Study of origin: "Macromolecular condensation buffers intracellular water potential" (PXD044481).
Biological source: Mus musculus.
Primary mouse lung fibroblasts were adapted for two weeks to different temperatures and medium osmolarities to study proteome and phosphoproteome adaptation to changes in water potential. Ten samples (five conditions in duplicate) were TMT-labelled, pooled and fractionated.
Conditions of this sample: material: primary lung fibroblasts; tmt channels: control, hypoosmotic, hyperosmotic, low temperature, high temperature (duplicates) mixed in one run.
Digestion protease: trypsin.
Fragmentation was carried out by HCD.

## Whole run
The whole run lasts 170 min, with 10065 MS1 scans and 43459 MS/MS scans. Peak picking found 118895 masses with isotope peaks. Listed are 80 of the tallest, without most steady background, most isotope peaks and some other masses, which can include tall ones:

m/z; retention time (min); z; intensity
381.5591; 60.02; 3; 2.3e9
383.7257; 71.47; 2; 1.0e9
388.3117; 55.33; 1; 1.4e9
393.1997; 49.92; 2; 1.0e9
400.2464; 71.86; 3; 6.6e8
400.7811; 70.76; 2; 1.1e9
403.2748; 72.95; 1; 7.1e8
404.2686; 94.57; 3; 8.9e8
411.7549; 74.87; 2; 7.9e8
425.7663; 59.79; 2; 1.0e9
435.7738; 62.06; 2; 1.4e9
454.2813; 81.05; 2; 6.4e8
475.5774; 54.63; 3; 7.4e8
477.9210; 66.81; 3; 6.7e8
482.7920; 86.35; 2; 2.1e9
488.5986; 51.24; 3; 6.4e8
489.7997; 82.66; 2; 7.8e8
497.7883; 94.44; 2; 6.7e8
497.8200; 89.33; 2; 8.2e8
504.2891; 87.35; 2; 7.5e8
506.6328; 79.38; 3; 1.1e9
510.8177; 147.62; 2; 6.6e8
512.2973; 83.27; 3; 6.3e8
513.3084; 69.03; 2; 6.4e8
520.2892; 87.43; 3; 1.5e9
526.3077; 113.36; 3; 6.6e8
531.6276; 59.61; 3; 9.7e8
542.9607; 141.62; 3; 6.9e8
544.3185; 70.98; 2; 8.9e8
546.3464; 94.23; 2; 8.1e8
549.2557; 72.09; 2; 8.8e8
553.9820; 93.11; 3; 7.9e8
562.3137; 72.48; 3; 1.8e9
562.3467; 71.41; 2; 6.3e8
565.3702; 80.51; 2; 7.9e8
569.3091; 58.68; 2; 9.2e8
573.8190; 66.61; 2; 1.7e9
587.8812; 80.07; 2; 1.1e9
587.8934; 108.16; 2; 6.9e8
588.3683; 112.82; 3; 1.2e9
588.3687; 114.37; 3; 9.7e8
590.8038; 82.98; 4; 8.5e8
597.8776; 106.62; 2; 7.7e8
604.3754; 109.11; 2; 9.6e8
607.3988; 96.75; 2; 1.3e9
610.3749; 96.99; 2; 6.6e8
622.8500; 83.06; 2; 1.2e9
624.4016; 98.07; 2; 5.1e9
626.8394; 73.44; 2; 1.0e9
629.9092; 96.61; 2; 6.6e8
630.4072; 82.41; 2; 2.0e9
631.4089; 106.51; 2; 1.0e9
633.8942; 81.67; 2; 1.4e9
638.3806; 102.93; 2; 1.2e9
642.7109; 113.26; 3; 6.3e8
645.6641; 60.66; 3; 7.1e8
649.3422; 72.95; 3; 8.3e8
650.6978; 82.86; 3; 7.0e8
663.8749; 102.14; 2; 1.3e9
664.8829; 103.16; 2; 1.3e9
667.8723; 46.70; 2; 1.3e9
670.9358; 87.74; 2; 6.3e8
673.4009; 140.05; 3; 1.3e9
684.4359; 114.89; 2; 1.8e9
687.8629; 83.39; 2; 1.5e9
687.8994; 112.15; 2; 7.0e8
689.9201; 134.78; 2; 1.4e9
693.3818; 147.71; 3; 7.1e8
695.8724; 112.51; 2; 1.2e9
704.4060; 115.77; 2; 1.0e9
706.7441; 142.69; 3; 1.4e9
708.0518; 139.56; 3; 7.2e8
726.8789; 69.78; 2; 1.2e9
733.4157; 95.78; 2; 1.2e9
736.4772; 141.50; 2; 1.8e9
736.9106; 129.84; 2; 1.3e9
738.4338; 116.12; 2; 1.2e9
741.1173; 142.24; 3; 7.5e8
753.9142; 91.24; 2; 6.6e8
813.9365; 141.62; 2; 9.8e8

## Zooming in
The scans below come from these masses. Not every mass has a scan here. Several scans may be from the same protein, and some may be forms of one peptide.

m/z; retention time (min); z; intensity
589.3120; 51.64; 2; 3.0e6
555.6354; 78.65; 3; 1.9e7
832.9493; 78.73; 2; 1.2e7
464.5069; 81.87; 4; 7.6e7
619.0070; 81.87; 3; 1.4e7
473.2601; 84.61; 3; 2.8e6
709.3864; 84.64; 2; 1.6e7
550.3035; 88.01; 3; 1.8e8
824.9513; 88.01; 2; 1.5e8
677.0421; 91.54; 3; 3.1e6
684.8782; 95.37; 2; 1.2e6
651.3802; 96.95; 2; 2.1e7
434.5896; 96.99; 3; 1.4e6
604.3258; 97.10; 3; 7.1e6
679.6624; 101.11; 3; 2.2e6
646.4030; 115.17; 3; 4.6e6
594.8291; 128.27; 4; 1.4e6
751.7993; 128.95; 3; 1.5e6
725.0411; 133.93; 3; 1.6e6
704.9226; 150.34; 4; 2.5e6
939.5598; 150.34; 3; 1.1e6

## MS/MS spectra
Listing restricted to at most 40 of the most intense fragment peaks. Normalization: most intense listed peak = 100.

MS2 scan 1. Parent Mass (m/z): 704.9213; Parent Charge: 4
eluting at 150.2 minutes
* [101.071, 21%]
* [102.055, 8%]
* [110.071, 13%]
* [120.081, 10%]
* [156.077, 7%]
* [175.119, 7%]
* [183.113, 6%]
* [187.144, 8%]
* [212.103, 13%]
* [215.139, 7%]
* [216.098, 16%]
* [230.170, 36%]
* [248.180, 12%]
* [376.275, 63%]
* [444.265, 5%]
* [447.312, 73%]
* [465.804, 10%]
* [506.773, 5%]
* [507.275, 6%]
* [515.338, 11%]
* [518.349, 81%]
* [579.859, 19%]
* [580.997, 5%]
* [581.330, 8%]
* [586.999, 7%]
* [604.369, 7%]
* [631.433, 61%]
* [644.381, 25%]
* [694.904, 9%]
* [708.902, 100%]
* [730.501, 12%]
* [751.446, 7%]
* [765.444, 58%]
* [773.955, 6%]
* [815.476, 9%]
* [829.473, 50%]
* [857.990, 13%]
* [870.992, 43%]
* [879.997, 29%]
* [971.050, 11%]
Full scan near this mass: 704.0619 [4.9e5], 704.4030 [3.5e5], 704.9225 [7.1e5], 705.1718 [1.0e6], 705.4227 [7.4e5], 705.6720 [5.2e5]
Ions assigned:
mz,ion
376.275,y1
447.312,y2
518.349,y3
631.433,y4
730.501,y5
465.804,b4++
515.338,b5++
579.859,b6++
644.381,b7++
708.902,b8++
765.444,b9++
829.473,b10++
879.997,b11++
870.992,b11-H2O++
971.050,b13-H2O++
187.144,int. LT-CO
215.139,int. LT
216.098,int. SQ
101.071,immonium Q
102.055,immonium E
230.170,tag ion
Match: (+229.16)-ELTK(+229.16)VEEEIQTLSQVLAAK(+229.16)
How sure: high, 99%

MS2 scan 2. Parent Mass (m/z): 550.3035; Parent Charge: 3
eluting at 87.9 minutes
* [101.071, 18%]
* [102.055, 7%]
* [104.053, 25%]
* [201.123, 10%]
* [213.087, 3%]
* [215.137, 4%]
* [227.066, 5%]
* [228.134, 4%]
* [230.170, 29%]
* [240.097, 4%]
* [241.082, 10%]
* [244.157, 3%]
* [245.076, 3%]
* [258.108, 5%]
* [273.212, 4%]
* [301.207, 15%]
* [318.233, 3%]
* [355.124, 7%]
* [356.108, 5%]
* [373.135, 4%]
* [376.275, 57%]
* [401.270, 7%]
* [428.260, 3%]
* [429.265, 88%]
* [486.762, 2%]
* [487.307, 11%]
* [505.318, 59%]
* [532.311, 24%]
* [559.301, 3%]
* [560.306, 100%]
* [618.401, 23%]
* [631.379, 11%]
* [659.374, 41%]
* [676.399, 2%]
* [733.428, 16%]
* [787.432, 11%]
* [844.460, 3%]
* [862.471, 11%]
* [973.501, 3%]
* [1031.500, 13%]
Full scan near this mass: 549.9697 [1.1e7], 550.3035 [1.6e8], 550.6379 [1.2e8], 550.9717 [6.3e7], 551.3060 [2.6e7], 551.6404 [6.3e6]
Ions assigned:
mz,ion
376.275,y1
505.318,y2
618.401,y3
733.428,y4
862.471,y5
301.207,b1
429.265,b2
560.306,b3
659.374,b4
787.432,b5
1031.500,b7
487.307,y2-H2O
244.157,y2-H2O++
844.460,y5-H2O
973.501,y6-NH3
486.762,y6-H2O++
273.212,a1
401.270,a2
532.311,a3
631.379,a4
227.066,int. ED-H2O
228.134,int. VQ
240.097,int. QE-H2O
245.076,int. ED
258.108,int. QE
355.124,int. QED-H2O
373.135,int. QED
101.071,immonium Q
102.055,immonium E
104.053,immonium M
230.170,tag ion
Match: (+229.16)-AQMVQEDLEK(+229.16)
How sure: high, 99%

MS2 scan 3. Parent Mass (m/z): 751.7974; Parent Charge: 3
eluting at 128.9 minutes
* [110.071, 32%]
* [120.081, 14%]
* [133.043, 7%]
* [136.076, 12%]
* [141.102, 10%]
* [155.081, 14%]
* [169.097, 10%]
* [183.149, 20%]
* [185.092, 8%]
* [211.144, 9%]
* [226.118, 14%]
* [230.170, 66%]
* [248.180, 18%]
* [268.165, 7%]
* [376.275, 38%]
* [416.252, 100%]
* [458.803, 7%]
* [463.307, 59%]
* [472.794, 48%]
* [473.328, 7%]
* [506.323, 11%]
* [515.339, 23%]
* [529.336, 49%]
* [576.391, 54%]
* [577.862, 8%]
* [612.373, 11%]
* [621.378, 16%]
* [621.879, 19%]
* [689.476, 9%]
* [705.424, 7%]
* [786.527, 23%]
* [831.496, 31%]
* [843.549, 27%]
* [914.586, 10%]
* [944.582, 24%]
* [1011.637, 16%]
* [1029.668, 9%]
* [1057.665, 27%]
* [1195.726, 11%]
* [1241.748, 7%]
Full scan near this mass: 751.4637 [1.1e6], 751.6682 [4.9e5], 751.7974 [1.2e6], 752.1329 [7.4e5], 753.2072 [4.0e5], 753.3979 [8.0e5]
Ions assigned:
mz,ion
376.275,y1
463.307,y2
576.391,y3
689.476,y4
786.527,y5
843.549,y6
914.586,y7
1011.637,y8
506.323,y8++
1195.726,y10
831.496,b3
416.252,b3++
944.582,b4
472.794,b4++
1057.665,b5
529.336,b5++
577.862,b6++
1241.748,b7
621.378,b7++
705.424,b9++
612.373,b7-H2O++
1029.668,a5
141.102,int. PA-CO
155.081,int. GP
169.097,int. PA
183.149,int. LP-CO
185.092,int. PS
211.144,int. LP
226.118,int. PAG
268.165,int. GPI
230.170,tag ion
621.879,b7++ iso1
Match: (+229.16)-EK(+229.16)DLLPSPAGPILSK(+229.16) as its M+1 isotope
How sure: high, 99%

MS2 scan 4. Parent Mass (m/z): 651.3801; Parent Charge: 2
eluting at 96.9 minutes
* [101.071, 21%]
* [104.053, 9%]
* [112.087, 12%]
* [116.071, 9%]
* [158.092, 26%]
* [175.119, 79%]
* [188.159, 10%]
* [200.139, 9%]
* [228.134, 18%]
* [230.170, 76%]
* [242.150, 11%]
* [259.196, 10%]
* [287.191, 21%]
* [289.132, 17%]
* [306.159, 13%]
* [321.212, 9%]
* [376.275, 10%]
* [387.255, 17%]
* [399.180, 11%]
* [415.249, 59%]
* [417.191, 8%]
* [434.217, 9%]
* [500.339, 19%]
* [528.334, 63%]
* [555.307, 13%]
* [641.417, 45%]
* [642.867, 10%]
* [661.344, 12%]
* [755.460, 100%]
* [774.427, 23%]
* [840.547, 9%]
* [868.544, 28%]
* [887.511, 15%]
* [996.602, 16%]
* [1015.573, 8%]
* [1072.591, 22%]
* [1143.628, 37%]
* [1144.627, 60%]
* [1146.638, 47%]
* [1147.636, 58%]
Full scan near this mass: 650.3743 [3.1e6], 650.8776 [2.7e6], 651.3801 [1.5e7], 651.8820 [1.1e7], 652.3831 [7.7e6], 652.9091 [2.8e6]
Ions assigned:
mz,ion
175.119,y1
306.159,y2
434.217,y3
661.344,y5
774.427,y6
887.511,y7
1015.573,y8
287.191,b1
415.249,b2
528.334,b3
641.417,b4
755.460,b5
868.544,b6
996.602,b7
158.092,y1-NH3
289.132,y2-NH3
417.191,y3-NH3
259.196,a1
387.255,a2
500.339,a3
840.547,a6
642.867,parent-NH3++
200.139,int. LN-CO
228.134,int. LN
242.150,int. QI
101.071,immonium Q
104.053,immonium M
112.087,immonium R-NH3
230.170,tag ion
Match: (+229.16)-GQILNIQMR
How sure: high, 99%

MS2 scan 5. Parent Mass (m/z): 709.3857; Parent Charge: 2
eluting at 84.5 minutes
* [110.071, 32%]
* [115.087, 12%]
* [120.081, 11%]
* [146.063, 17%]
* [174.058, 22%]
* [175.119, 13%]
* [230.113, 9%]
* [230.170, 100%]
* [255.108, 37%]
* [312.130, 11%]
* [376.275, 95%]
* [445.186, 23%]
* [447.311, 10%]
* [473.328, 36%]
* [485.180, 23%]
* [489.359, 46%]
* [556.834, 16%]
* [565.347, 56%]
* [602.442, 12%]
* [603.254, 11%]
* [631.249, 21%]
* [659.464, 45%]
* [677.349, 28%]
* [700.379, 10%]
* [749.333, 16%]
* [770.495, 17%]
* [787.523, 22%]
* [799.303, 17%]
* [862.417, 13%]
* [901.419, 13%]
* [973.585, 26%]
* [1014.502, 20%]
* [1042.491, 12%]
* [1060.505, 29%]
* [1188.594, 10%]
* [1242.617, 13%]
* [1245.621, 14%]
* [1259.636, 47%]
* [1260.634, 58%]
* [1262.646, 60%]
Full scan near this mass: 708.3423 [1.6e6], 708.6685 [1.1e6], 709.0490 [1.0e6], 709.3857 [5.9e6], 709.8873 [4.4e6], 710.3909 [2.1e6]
Ions assigned:
mz,ion
376.275,y1
489.359,y2
602.442,y3
659.464,y4
787.523,y5
973.585,y7
565.347,y8++
174.058,b1
445.186,b3
631.249,b5
1042.491,b9
770.495,y5-NH3
556.834,y8-NH3++
485.180,b4-NH3
799.303,b7-NH3
146.063,a1
603.254,a5
1014.502,a9
700.379,parent-H2O++
230.170,tag ion
Match: (+42.01)-MDRGEQGLLK(+229.16)
How sure: high, 99%

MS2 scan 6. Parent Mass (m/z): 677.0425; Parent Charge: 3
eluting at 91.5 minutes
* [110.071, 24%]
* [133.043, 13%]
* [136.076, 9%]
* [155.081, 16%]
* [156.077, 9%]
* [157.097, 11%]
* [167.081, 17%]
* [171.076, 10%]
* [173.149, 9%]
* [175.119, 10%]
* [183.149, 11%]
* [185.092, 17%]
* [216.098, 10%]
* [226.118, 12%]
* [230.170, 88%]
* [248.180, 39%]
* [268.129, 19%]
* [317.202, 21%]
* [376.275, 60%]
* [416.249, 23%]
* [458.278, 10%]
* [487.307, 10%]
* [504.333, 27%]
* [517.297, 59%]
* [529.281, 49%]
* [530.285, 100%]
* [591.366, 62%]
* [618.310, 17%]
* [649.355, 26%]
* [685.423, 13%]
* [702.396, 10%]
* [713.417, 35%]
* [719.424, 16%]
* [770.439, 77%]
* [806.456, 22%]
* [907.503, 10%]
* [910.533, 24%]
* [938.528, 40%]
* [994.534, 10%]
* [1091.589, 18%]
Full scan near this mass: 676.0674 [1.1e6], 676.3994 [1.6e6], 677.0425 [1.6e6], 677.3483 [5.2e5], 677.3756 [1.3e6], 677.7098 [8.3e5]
Ions assigned:
mz,ion
376.275,y1
504.333,y2
591.366,y3
719.424,y4
806.456,y5
907.503,y6
994.534,y7
1091.589,y8
416.249,b1
517.297,b2
713.417,b4
770.439,b5
938.528,b7
487.307,y2-NH3
702.396,y4-NH3
685.423,a4
910.533,a7
155.081,int. GP
157.097,int. VG
167.081,int. PS-H2O
185.092,int. PS
216.098,int. SQ
226.118,int. GPA
230.170,tag ion
Match: (+229.16)-WTPVGPAPSTSQSQK(+229.16)
How sure: high, 99%

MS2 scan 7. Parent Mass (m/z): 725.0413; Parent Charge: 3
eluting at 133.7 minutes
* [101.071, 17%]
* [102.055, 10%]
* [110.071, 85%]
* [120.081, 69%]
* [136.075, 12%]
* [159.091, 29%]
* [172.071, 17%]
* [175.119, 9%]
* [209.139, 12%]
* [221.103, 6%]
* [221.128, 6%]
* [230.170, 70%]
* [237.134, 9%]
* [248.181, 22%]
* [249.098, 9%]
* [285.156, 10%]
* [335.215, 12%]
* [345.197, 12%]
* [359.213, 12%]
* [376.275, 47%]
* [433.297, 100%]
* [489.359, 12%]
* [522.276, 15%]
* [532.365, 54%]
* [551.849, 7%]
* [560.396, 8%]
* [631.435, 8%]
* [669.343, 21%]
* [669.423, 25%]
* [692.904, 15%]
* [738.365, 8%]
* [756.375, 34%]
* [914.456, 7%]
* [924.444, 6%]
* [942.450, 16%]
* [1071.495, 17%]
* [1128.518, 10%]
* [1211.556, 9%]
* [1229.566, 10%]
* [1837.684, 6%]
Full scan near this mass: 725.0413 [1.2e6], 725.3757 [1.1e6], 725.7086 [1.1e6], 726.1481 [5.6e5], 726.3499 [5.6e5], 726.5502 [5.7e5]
Ions assigned:
mz,ion
376.275,y1
433.297,y2
532.365,y3
669.423,y4
335.215,y4++
359.213,b1
522.276,b2
669.343,b3
756.375,b4
942.450,b5
1071.495,b6
1128.518,b7
1229.566,b8
738.365,b4-H2O
924.444,b5-H2O
1211.556,b8-H2O
914.456,a5
209.139,int. HV-CO
237.134,int. HV
101.071,immonium Q
102.055,immonium E
110.071,immonium H
120.081,immonium F
136.075,immonium Y
159.091,immonium W
230.170,tag ion
Match: (+229.16)-EYFSWEGTFQHVGK(+229.16)
How sure: high, 99%

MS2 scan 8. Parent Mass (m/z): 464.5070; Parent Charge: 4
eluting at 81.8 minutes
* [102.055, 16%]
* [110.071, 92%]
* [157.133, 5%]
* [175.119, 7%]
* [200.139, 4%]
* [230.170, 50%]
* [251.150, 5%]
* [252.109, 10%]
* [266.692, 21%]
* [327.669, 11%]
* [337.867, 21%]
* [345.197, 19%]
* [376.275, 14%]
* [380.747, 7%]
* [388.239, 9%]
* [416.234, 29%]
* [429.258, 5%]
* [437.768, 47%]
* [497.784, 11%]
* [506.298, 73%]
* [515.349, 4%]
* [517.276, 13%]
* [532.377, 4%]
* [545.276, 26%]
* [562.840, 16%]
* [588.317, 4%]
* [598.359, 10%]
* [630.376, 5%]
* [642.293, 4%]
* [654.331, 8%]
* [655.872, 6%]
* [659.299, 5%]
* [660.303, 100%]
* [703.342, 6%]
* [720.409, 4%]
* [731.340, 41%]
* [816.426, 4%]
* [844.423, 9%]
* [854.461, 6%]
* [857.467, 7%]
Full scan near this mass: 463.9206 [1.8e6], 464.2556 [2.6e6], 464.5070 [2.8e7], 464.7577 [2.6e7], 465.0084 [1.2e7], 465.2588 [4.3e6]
Ions assigned:
mz,ion
376.275,y1
532.377,y2
266.692,y2++
380.747,y4++
437.768,y5++
506.298,y6++
337.867,y6+++
562.840,y7++
598.359,y8++
655.872,y9++
345.197,b1
416.234,b2
545.276,b3
660.303,b4
731.340,b5
844.423,b6
515.349,y2-NH3
630.376,y3-NH3
429.258,y5-NH3++
497.784,y6-NH3++
642.293,b4-H2O
388.239,a2
517.276,a3
703.342,a5
816.426,a6
251.150,int. LH
252.109,int. HN
102.055,immonium E
110.071,immonium H
230.170,tag ion
Match: (+229.16)-DAEDALHNLDRK(+229.16)
How sure: high, 99%

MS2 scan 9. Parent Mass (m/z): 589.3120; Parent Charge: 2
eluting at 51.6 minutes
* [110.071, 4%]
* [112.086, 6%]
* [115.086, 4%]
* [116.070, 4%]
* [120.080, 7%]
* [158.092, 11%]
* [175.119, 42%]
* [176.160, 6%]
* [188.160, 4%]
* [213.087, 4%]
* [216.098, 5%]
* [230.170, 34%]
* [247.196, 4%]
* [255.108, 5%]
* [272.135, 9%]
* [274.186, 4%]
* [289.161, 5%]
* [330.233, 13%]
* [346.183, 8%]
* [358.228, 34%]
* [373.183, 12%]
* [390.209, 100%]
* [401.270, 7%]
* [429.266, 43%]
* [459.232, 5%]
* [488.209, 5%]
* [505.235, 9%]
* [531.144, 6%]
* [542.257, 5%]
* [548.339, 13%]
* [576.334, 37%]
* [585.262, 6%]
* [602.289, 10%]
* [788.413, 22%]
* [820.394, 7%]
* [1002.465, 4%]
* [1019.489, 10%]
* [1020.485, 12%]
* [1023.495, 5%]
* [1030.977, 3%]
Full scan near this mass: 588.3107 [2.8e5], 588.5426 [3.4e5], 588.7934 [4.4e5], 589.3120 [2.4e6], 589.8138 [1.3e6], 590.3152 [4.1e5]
Ions assigned:
mz,ion
175.119,y1
289.161,y2
390.209,y3
505.235,y4
602.289,y5
820.394,y7
358.228,b1
429.266,b2
576.334,b3
788.413,b5
158.092,y1-NH3
272.135,y2-NH3
373.183,y3-NH3
488.209,y4-NH3
585.262,y5-NH3
330.233,a1
401.270,a2
548.339,a3
213.087,int. PN(+0.98)
216.098,int. TN
112.086,immonium R-NH3
120.080,immonium F
230.170,tag ion
Match: (+229.16)-QAFPN(+0.98)TNR
How sure: high, 99%

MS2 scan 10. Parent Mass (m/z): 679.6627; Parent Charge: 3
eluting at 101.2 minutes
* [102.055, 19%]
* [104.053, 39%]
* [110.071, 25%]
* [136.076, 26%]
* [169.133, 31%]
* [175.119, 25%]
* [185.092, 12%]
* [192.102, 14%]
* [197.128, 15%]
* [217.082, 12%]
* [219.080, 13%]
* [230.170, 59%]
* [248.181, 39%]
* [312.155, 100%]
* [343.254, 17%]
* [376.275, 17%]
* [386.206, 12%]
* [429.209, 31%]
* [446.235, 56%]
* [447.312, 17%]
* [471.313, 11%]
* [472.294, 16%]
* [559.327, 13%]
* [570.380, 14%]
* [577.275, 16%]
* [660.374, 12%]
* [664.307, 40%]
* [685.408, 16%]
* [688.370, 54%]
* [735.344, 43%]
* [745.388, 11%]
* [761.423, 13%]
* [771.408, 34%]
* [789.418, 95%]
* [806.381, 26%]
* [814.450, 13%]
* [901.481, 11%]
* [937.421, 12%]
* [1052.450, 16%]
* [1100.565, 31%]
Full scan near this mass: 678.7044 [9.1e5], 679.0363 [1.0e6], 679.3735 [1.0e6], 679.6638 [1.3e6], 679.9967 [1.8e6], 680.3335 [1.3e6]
Ions assigned:
mz,ion
175.119,y1
446.235,y4
577.275,y5
664.307,y6
735.344,y7
806.381,y8
937.421,y9
1052.450,y10
343.254,b1
472.294,b2
559.327,b3
688.370,b4
789.418,b5
1100.565,b8
429.209,y4-NH3
771.408,b5-H2O
660.374,a4
761.423,a5
169.133,int. PV-CO
185.092,int. PS
197.128,int. PV
217.082,int. ES
219.080,int. SM
312.155,int. PVD
102.055,immonium E
104.053,immonium M
230.170,tag ion
Match: (+229.16)-IESETPVDMAASMPSSR
How sure: high, 99%

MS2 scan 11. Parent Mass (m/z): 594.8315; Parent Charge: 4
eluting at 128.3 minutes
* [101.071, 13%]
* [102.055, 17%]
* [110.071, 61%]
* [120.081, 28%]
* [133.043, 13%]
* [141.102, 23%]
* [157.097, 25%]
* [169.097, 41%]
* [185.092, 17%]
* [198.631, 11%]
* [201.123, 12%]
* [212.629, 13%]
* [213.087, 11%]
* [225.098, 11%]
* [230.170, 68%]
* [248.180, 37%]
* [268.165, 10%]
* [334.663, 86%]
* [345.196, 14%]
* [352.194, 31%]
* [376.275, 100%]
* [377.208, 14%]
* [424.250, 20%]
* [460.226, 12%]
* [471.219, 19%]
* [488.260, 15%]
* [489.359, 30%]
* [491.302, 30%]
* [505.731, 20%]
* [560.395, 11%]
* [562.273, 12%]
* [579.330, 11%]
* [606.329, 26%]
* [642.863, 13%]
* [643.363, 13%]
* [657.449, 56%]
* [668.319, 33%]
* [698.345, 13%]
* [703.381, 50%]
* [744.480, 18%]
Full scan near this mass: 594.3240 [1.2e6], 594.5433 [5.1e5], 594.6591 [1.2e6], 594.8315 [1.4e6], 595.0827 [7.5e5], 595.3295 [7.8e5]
Ions assigned:
mz,ion
376.275,y1
489.359,y2
560.395,y3
657.449,y4
744.480,y5
424.250,b2
212.629,b2++
668.319,b4
334.663,b4++
471.219,b6++
505.731,b7-H2O++
562.273,b8-H2O++
141.102,int. PA-CO
157.097,int. SP-CO
169.097,int. PA
185.092,int. SP
201.123,int. SL
225.098,int. HS
101.071,immonium Q
102.055,immonium E
110.071,immonium H
133.043,immonium C(cam)
230.170,tag ion
Match: (+229.16)-GHEDIC(+57.02)SLLLQHSPALK(+229.16)
How sure: high, 99%

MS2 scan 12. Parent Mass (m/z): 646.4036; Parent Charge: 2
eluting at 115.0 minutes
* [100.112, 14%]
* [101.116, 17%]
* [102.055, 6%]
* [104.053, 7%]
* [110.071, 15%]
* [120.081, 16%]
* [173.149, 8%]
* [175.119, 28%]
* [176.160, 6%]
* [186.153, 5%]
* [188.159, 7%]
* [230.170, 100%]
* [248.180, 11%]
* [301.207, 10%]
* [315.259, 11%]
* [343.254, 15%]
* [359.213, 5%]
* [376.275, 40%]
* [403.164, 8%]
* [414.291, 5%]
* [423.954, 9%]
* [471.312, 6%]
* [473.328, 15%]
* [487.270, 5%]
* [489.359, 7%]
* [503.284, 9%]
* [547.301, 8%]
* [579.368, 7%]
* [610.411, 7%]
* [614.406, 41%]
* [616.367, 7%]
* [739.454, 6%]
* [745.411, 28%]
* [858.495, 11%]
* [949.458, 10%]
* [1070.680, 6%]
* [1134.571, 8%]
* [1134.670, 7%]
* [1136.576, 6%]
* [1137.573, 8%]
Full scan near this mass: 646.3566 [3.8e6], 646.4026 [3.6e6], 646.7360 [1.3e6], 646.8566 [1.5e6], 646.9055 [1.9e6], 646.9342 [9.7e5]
Ions assigned: no ion series assigned
Match: none found
A peptide near this m/z would explain some peaks: (+229.16)-IC(+57.02)LEIMQR (2+), giving y1 175.119, b2 503.284, y4 547.301, b3 616.367, b4 745.411, b5 858.495, y7 949.458

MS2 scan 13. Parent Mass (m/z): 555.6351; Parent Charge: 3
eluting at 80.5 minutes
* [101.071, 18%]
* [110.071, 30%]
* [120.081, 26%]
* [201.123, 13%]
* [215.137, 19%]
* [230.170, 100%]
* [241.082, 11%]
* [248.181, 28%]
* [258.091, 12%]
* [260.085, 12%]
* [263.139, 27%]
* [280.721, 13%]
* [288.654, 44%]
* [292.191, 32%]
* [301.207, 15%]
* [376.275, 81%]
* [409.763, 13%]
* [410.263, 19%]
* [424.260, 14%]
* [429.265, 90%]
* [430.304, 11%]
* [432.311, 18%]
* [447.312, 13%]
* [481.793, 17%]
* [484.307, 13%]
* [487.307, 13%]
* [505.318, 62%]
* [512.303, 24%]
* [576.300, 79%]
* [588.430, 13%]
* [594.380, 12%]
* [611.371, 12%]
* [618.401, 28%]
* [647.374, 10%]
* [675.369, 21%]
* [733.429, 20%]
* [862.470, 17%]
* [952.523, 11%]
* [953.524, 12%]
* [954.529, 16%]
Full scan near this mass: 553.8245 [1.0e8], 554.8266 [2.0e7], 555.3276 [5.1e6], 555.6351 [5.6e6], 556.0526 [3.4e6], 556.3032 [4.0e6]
Compared with scan 2, this peptide measures about 15.99 Da heavier. Shared peaks include scan 2's b1, b2, y1, y2, y3, y4 and y5. Moved by the same mass: scan 2's b3 to 576.300, b4 to 675.369.
Ions assigned:
mz,ion
376.275,y1
505.318,y2
618.401,y3
733.429,y4
862.470,y5
301.207,b1
429.265,b2
576.300,b3
675.369,b4
487.307,y2-H2O
512.303,b3-CH4SO
611.371,b4-CH4SO
647.374,a4
101.071,immonium Q
230.170,tag ion
Match: (+229.16)-AQM(+15.99)VQEDLEK(+229.16)
How sure: high, 99%

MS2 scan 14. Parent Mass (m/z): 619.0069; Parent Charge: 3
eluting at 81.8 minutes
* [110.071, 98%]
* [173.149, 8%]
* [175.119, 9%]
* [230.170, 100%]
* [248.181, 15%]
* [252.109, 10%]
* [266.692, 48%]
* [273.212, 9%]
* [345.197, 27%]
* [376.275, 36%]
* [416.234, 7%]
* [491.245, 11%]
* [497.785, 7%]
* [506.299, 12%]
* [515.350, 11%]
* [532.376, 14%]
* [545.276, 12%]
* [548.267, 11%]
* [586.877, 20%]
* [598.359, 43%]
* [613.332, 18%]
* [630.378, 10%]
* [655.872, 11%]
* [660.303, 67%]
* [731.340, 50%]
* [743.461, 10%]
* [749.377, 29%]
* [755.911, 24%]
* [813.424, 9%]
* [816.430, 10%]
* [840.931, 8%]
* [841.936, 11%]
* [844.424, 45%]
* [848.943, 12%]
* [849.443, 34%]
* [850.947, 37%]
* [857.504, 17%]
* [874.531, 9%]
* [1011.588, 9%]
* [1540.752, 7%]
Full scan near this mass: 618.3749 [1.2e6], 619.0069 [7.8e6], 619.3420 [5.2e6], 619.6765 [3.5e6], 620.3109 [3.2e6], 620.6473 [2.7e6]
Same neutral mass as scan 8, at another charge and at about the same time. Recurring here: that scan's b5, b6, y1, y2, y2++, y6++, y8++ and y9++.
Ions assigned:
mz,ion
376.275,y1
532.376,y2
266.692,y2++
874.531,y5
1011.588,y6
506.299,y6++
598.359,y8++
655.872,y9++
755.911,y11++
345.197,b1
416.234,b2
545.276,b3
660.303,b4
731.340,b5
844.424,b6
491.245,b7++
548.267,b8++
515.350,y2-NH3
630.378,y3-NH3
743.461,y4-NH3
857.504,y5-NH3
497.785,y6-NH3++
816.430,a6
613.332,parent-NH3+++
252.109,int. HN
110.071,immonium H
230.170,tag ion
Match: (+229.16)-DAEDALHNLDRK(+229.16)
How sure: high, 99%

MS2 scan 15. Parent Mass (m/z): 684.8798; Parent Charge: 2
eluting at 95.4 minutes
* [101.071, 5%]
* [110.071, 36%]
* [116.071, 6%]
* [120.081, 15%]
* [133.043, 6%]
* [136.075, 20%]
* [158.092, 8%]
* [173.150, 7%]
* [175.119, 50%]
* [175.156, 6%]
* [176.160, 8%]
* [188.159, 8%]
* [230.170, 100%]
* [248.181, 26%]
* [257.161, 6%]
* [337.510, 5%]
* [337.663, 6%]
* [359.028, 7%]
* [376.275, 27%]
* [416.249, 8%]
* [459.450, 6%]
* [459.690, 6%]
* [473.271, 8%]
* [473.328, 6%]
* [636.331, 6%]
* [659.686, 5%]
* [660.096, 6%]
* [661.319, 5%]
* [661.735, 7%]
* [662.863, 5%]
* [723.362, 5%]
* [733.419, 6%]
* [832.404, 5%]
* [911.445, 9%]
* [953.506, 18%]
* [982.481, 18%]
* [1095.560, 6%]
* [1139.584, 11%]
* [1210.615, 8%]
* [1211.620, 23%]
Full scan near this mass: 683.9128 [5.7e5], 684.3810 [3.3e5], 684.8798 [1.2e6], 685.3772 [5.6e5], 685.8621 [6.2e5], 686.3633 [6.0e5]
Ions assigned:
mz,ion
175.119,y1
733.419,y7
953.506,y9
416.249,b1
473.271,b2
636.331,b3
723.362,b4
911.445,b6
982.481,b7
1095.560,b8
158.092,y1-NH3
257.161,y2-NH3
136.075,immonium Y
230.170,tag ion
Match: (+229.16)-WGYSSTAIVR
How sure: high, 99%

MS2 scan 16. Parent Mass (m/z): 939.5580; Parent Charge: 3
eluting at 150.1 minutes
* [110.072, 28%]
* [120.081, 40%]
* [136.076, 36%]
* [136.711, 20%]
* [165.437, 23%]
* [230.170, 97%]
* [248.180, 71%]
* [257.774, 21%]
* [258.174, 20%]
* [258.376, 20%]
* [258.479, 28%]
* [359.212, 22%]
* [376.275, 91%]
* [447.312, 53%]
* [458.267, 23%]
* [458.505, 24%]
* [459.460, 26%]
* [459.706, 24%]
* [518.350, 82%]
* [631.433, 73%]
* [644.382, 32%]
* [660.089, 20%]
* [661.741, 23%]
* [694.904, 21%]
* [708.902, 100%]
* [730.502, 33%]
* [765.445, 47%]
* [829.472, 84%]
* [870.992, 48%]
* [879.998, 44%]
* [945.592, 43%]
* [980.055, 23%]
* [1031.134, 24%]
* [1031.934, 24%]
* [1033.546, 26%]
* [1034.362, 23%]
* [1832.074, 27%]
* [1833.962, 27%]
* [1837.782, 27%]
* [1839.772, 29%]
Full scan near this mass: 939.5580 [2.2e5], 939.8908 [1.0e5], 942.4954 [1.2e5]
The same neutral mass as scan 1, at another charge and at about the same time. Recurring here: that scan's b9++, b10++, b11++, y1, y2, y3, y4 and y5.
Ions assigned:
mz,ion
376.275,y1
447.312,y2
518.350,y3
631.433,y4
730.502,y5
945.592,y7
359.212,b1
644.382,b7++
708.902,b8++
765.445,b9++
829.472,b10++
879.998,b11++
980.055,b13++
870.992,b11-H2O++
230.170,tag ion
Match: (+229.16)-ELTK(+229.16)VEEEIQTLSQVLAAK(+229.16)
How sure: high, 99%

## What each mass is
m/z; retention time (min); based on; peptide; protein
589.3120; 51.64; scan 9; (+229.16)-QAFPN(+0.98)TNR; Eef1g
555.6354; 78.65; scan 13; (+229.16)-AQM(+15.99)VQEDLEK(+229.16); Msn
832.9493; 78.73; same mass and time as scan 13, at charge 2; (+229.16)-AQM(+15.99)VQEDLEK(+229.16); Msn
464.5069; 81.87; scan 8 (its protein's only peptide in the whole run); (+229.16)-DAEDALHNLDRK(+229.16); Srsf10 (rests on one peptide)
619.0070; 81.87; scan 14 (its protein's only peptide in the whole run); (+229.16)-DAEDALHNLDRK(+229.16); Srsf10 (rests on one peptide)
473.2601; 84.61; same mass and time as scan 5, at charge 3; (+42.01)-MDRGEQGLLK(+229.16); Tpd52 (or a close relative)
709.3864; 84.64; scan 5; (+42.01)-MDRGEQGLLK(+229.16); Tpd52 (or a close relative)
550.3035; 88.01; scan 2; (+229.16)-AQMVQEDLEK(+229.16); Msn
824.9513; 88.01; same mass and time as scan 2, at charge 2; (+229.16)-AQMVQEDLEK(+229.16); Msn
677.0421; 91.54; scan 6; (+229.16)-WTPVGPAPSTSQSQK(+229.16); Aff4
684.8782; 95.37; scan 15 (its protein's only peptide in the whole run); (+229.16)-WGYSSTAIVR; Gaa (rests on one peptide)
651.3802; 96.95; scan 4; (+229.16)-GQILNIQMR; Ssb
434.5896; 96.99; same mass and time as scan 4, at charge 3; (+229.16)-GQILNIQMR; Ssb
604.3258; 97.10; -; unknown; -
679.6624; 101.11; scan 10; (+229.16)-IESETPVDMAASMPSSR; Aff4
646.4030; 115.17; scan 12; unknown; -
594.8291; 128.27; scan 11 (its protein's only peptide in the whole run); (+229.16)-GHEDIC(+57.02)SLLLQHSPALK(+229.16); Ankrd39 (rests on one peptide)
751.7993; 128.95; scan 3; (+229.16)-EK(+229.16)DLLPSPAGPILSK(+229.16) as its M+1 isotope; Aff4
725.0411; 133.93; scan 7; (+229.16)-EYFSWEGTFQHVGK(+229.16); Eef1g
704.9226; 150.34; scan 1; (+229.16)-ELTK(+229.16)VEEEIQTLSQVLAAK(+229.16); Tpd52 (or a close relative)
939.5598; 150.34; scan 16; (+229.16)-ELTK(+229.16)VEEEIQTLSQVLAAK(+229.16); Tpd52 (or a close relative)

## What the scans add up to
- Scans 1, 5 and 16: 2 peptides of Isoform 2 of Tumor protein D52 (Tpd52, Q62393-2). These scans cover residues 1-10 and 42-60 of its 185 residues. Each could also come from a close relative.
- Scans 3, 6 and 10: 3 peptides of AF4/FMR2 family member 4 (Aff4, Q9ESC8). These scans cover residues 108-122, 579-595 and 803-817 of its 1160 residues.
- Scans 7 and 9: 2 peptides of Elongation factor 1-gamma (Eef1g, Q9D8N0). These scans cover residues 182-189 and 415-428 of its 437 residues.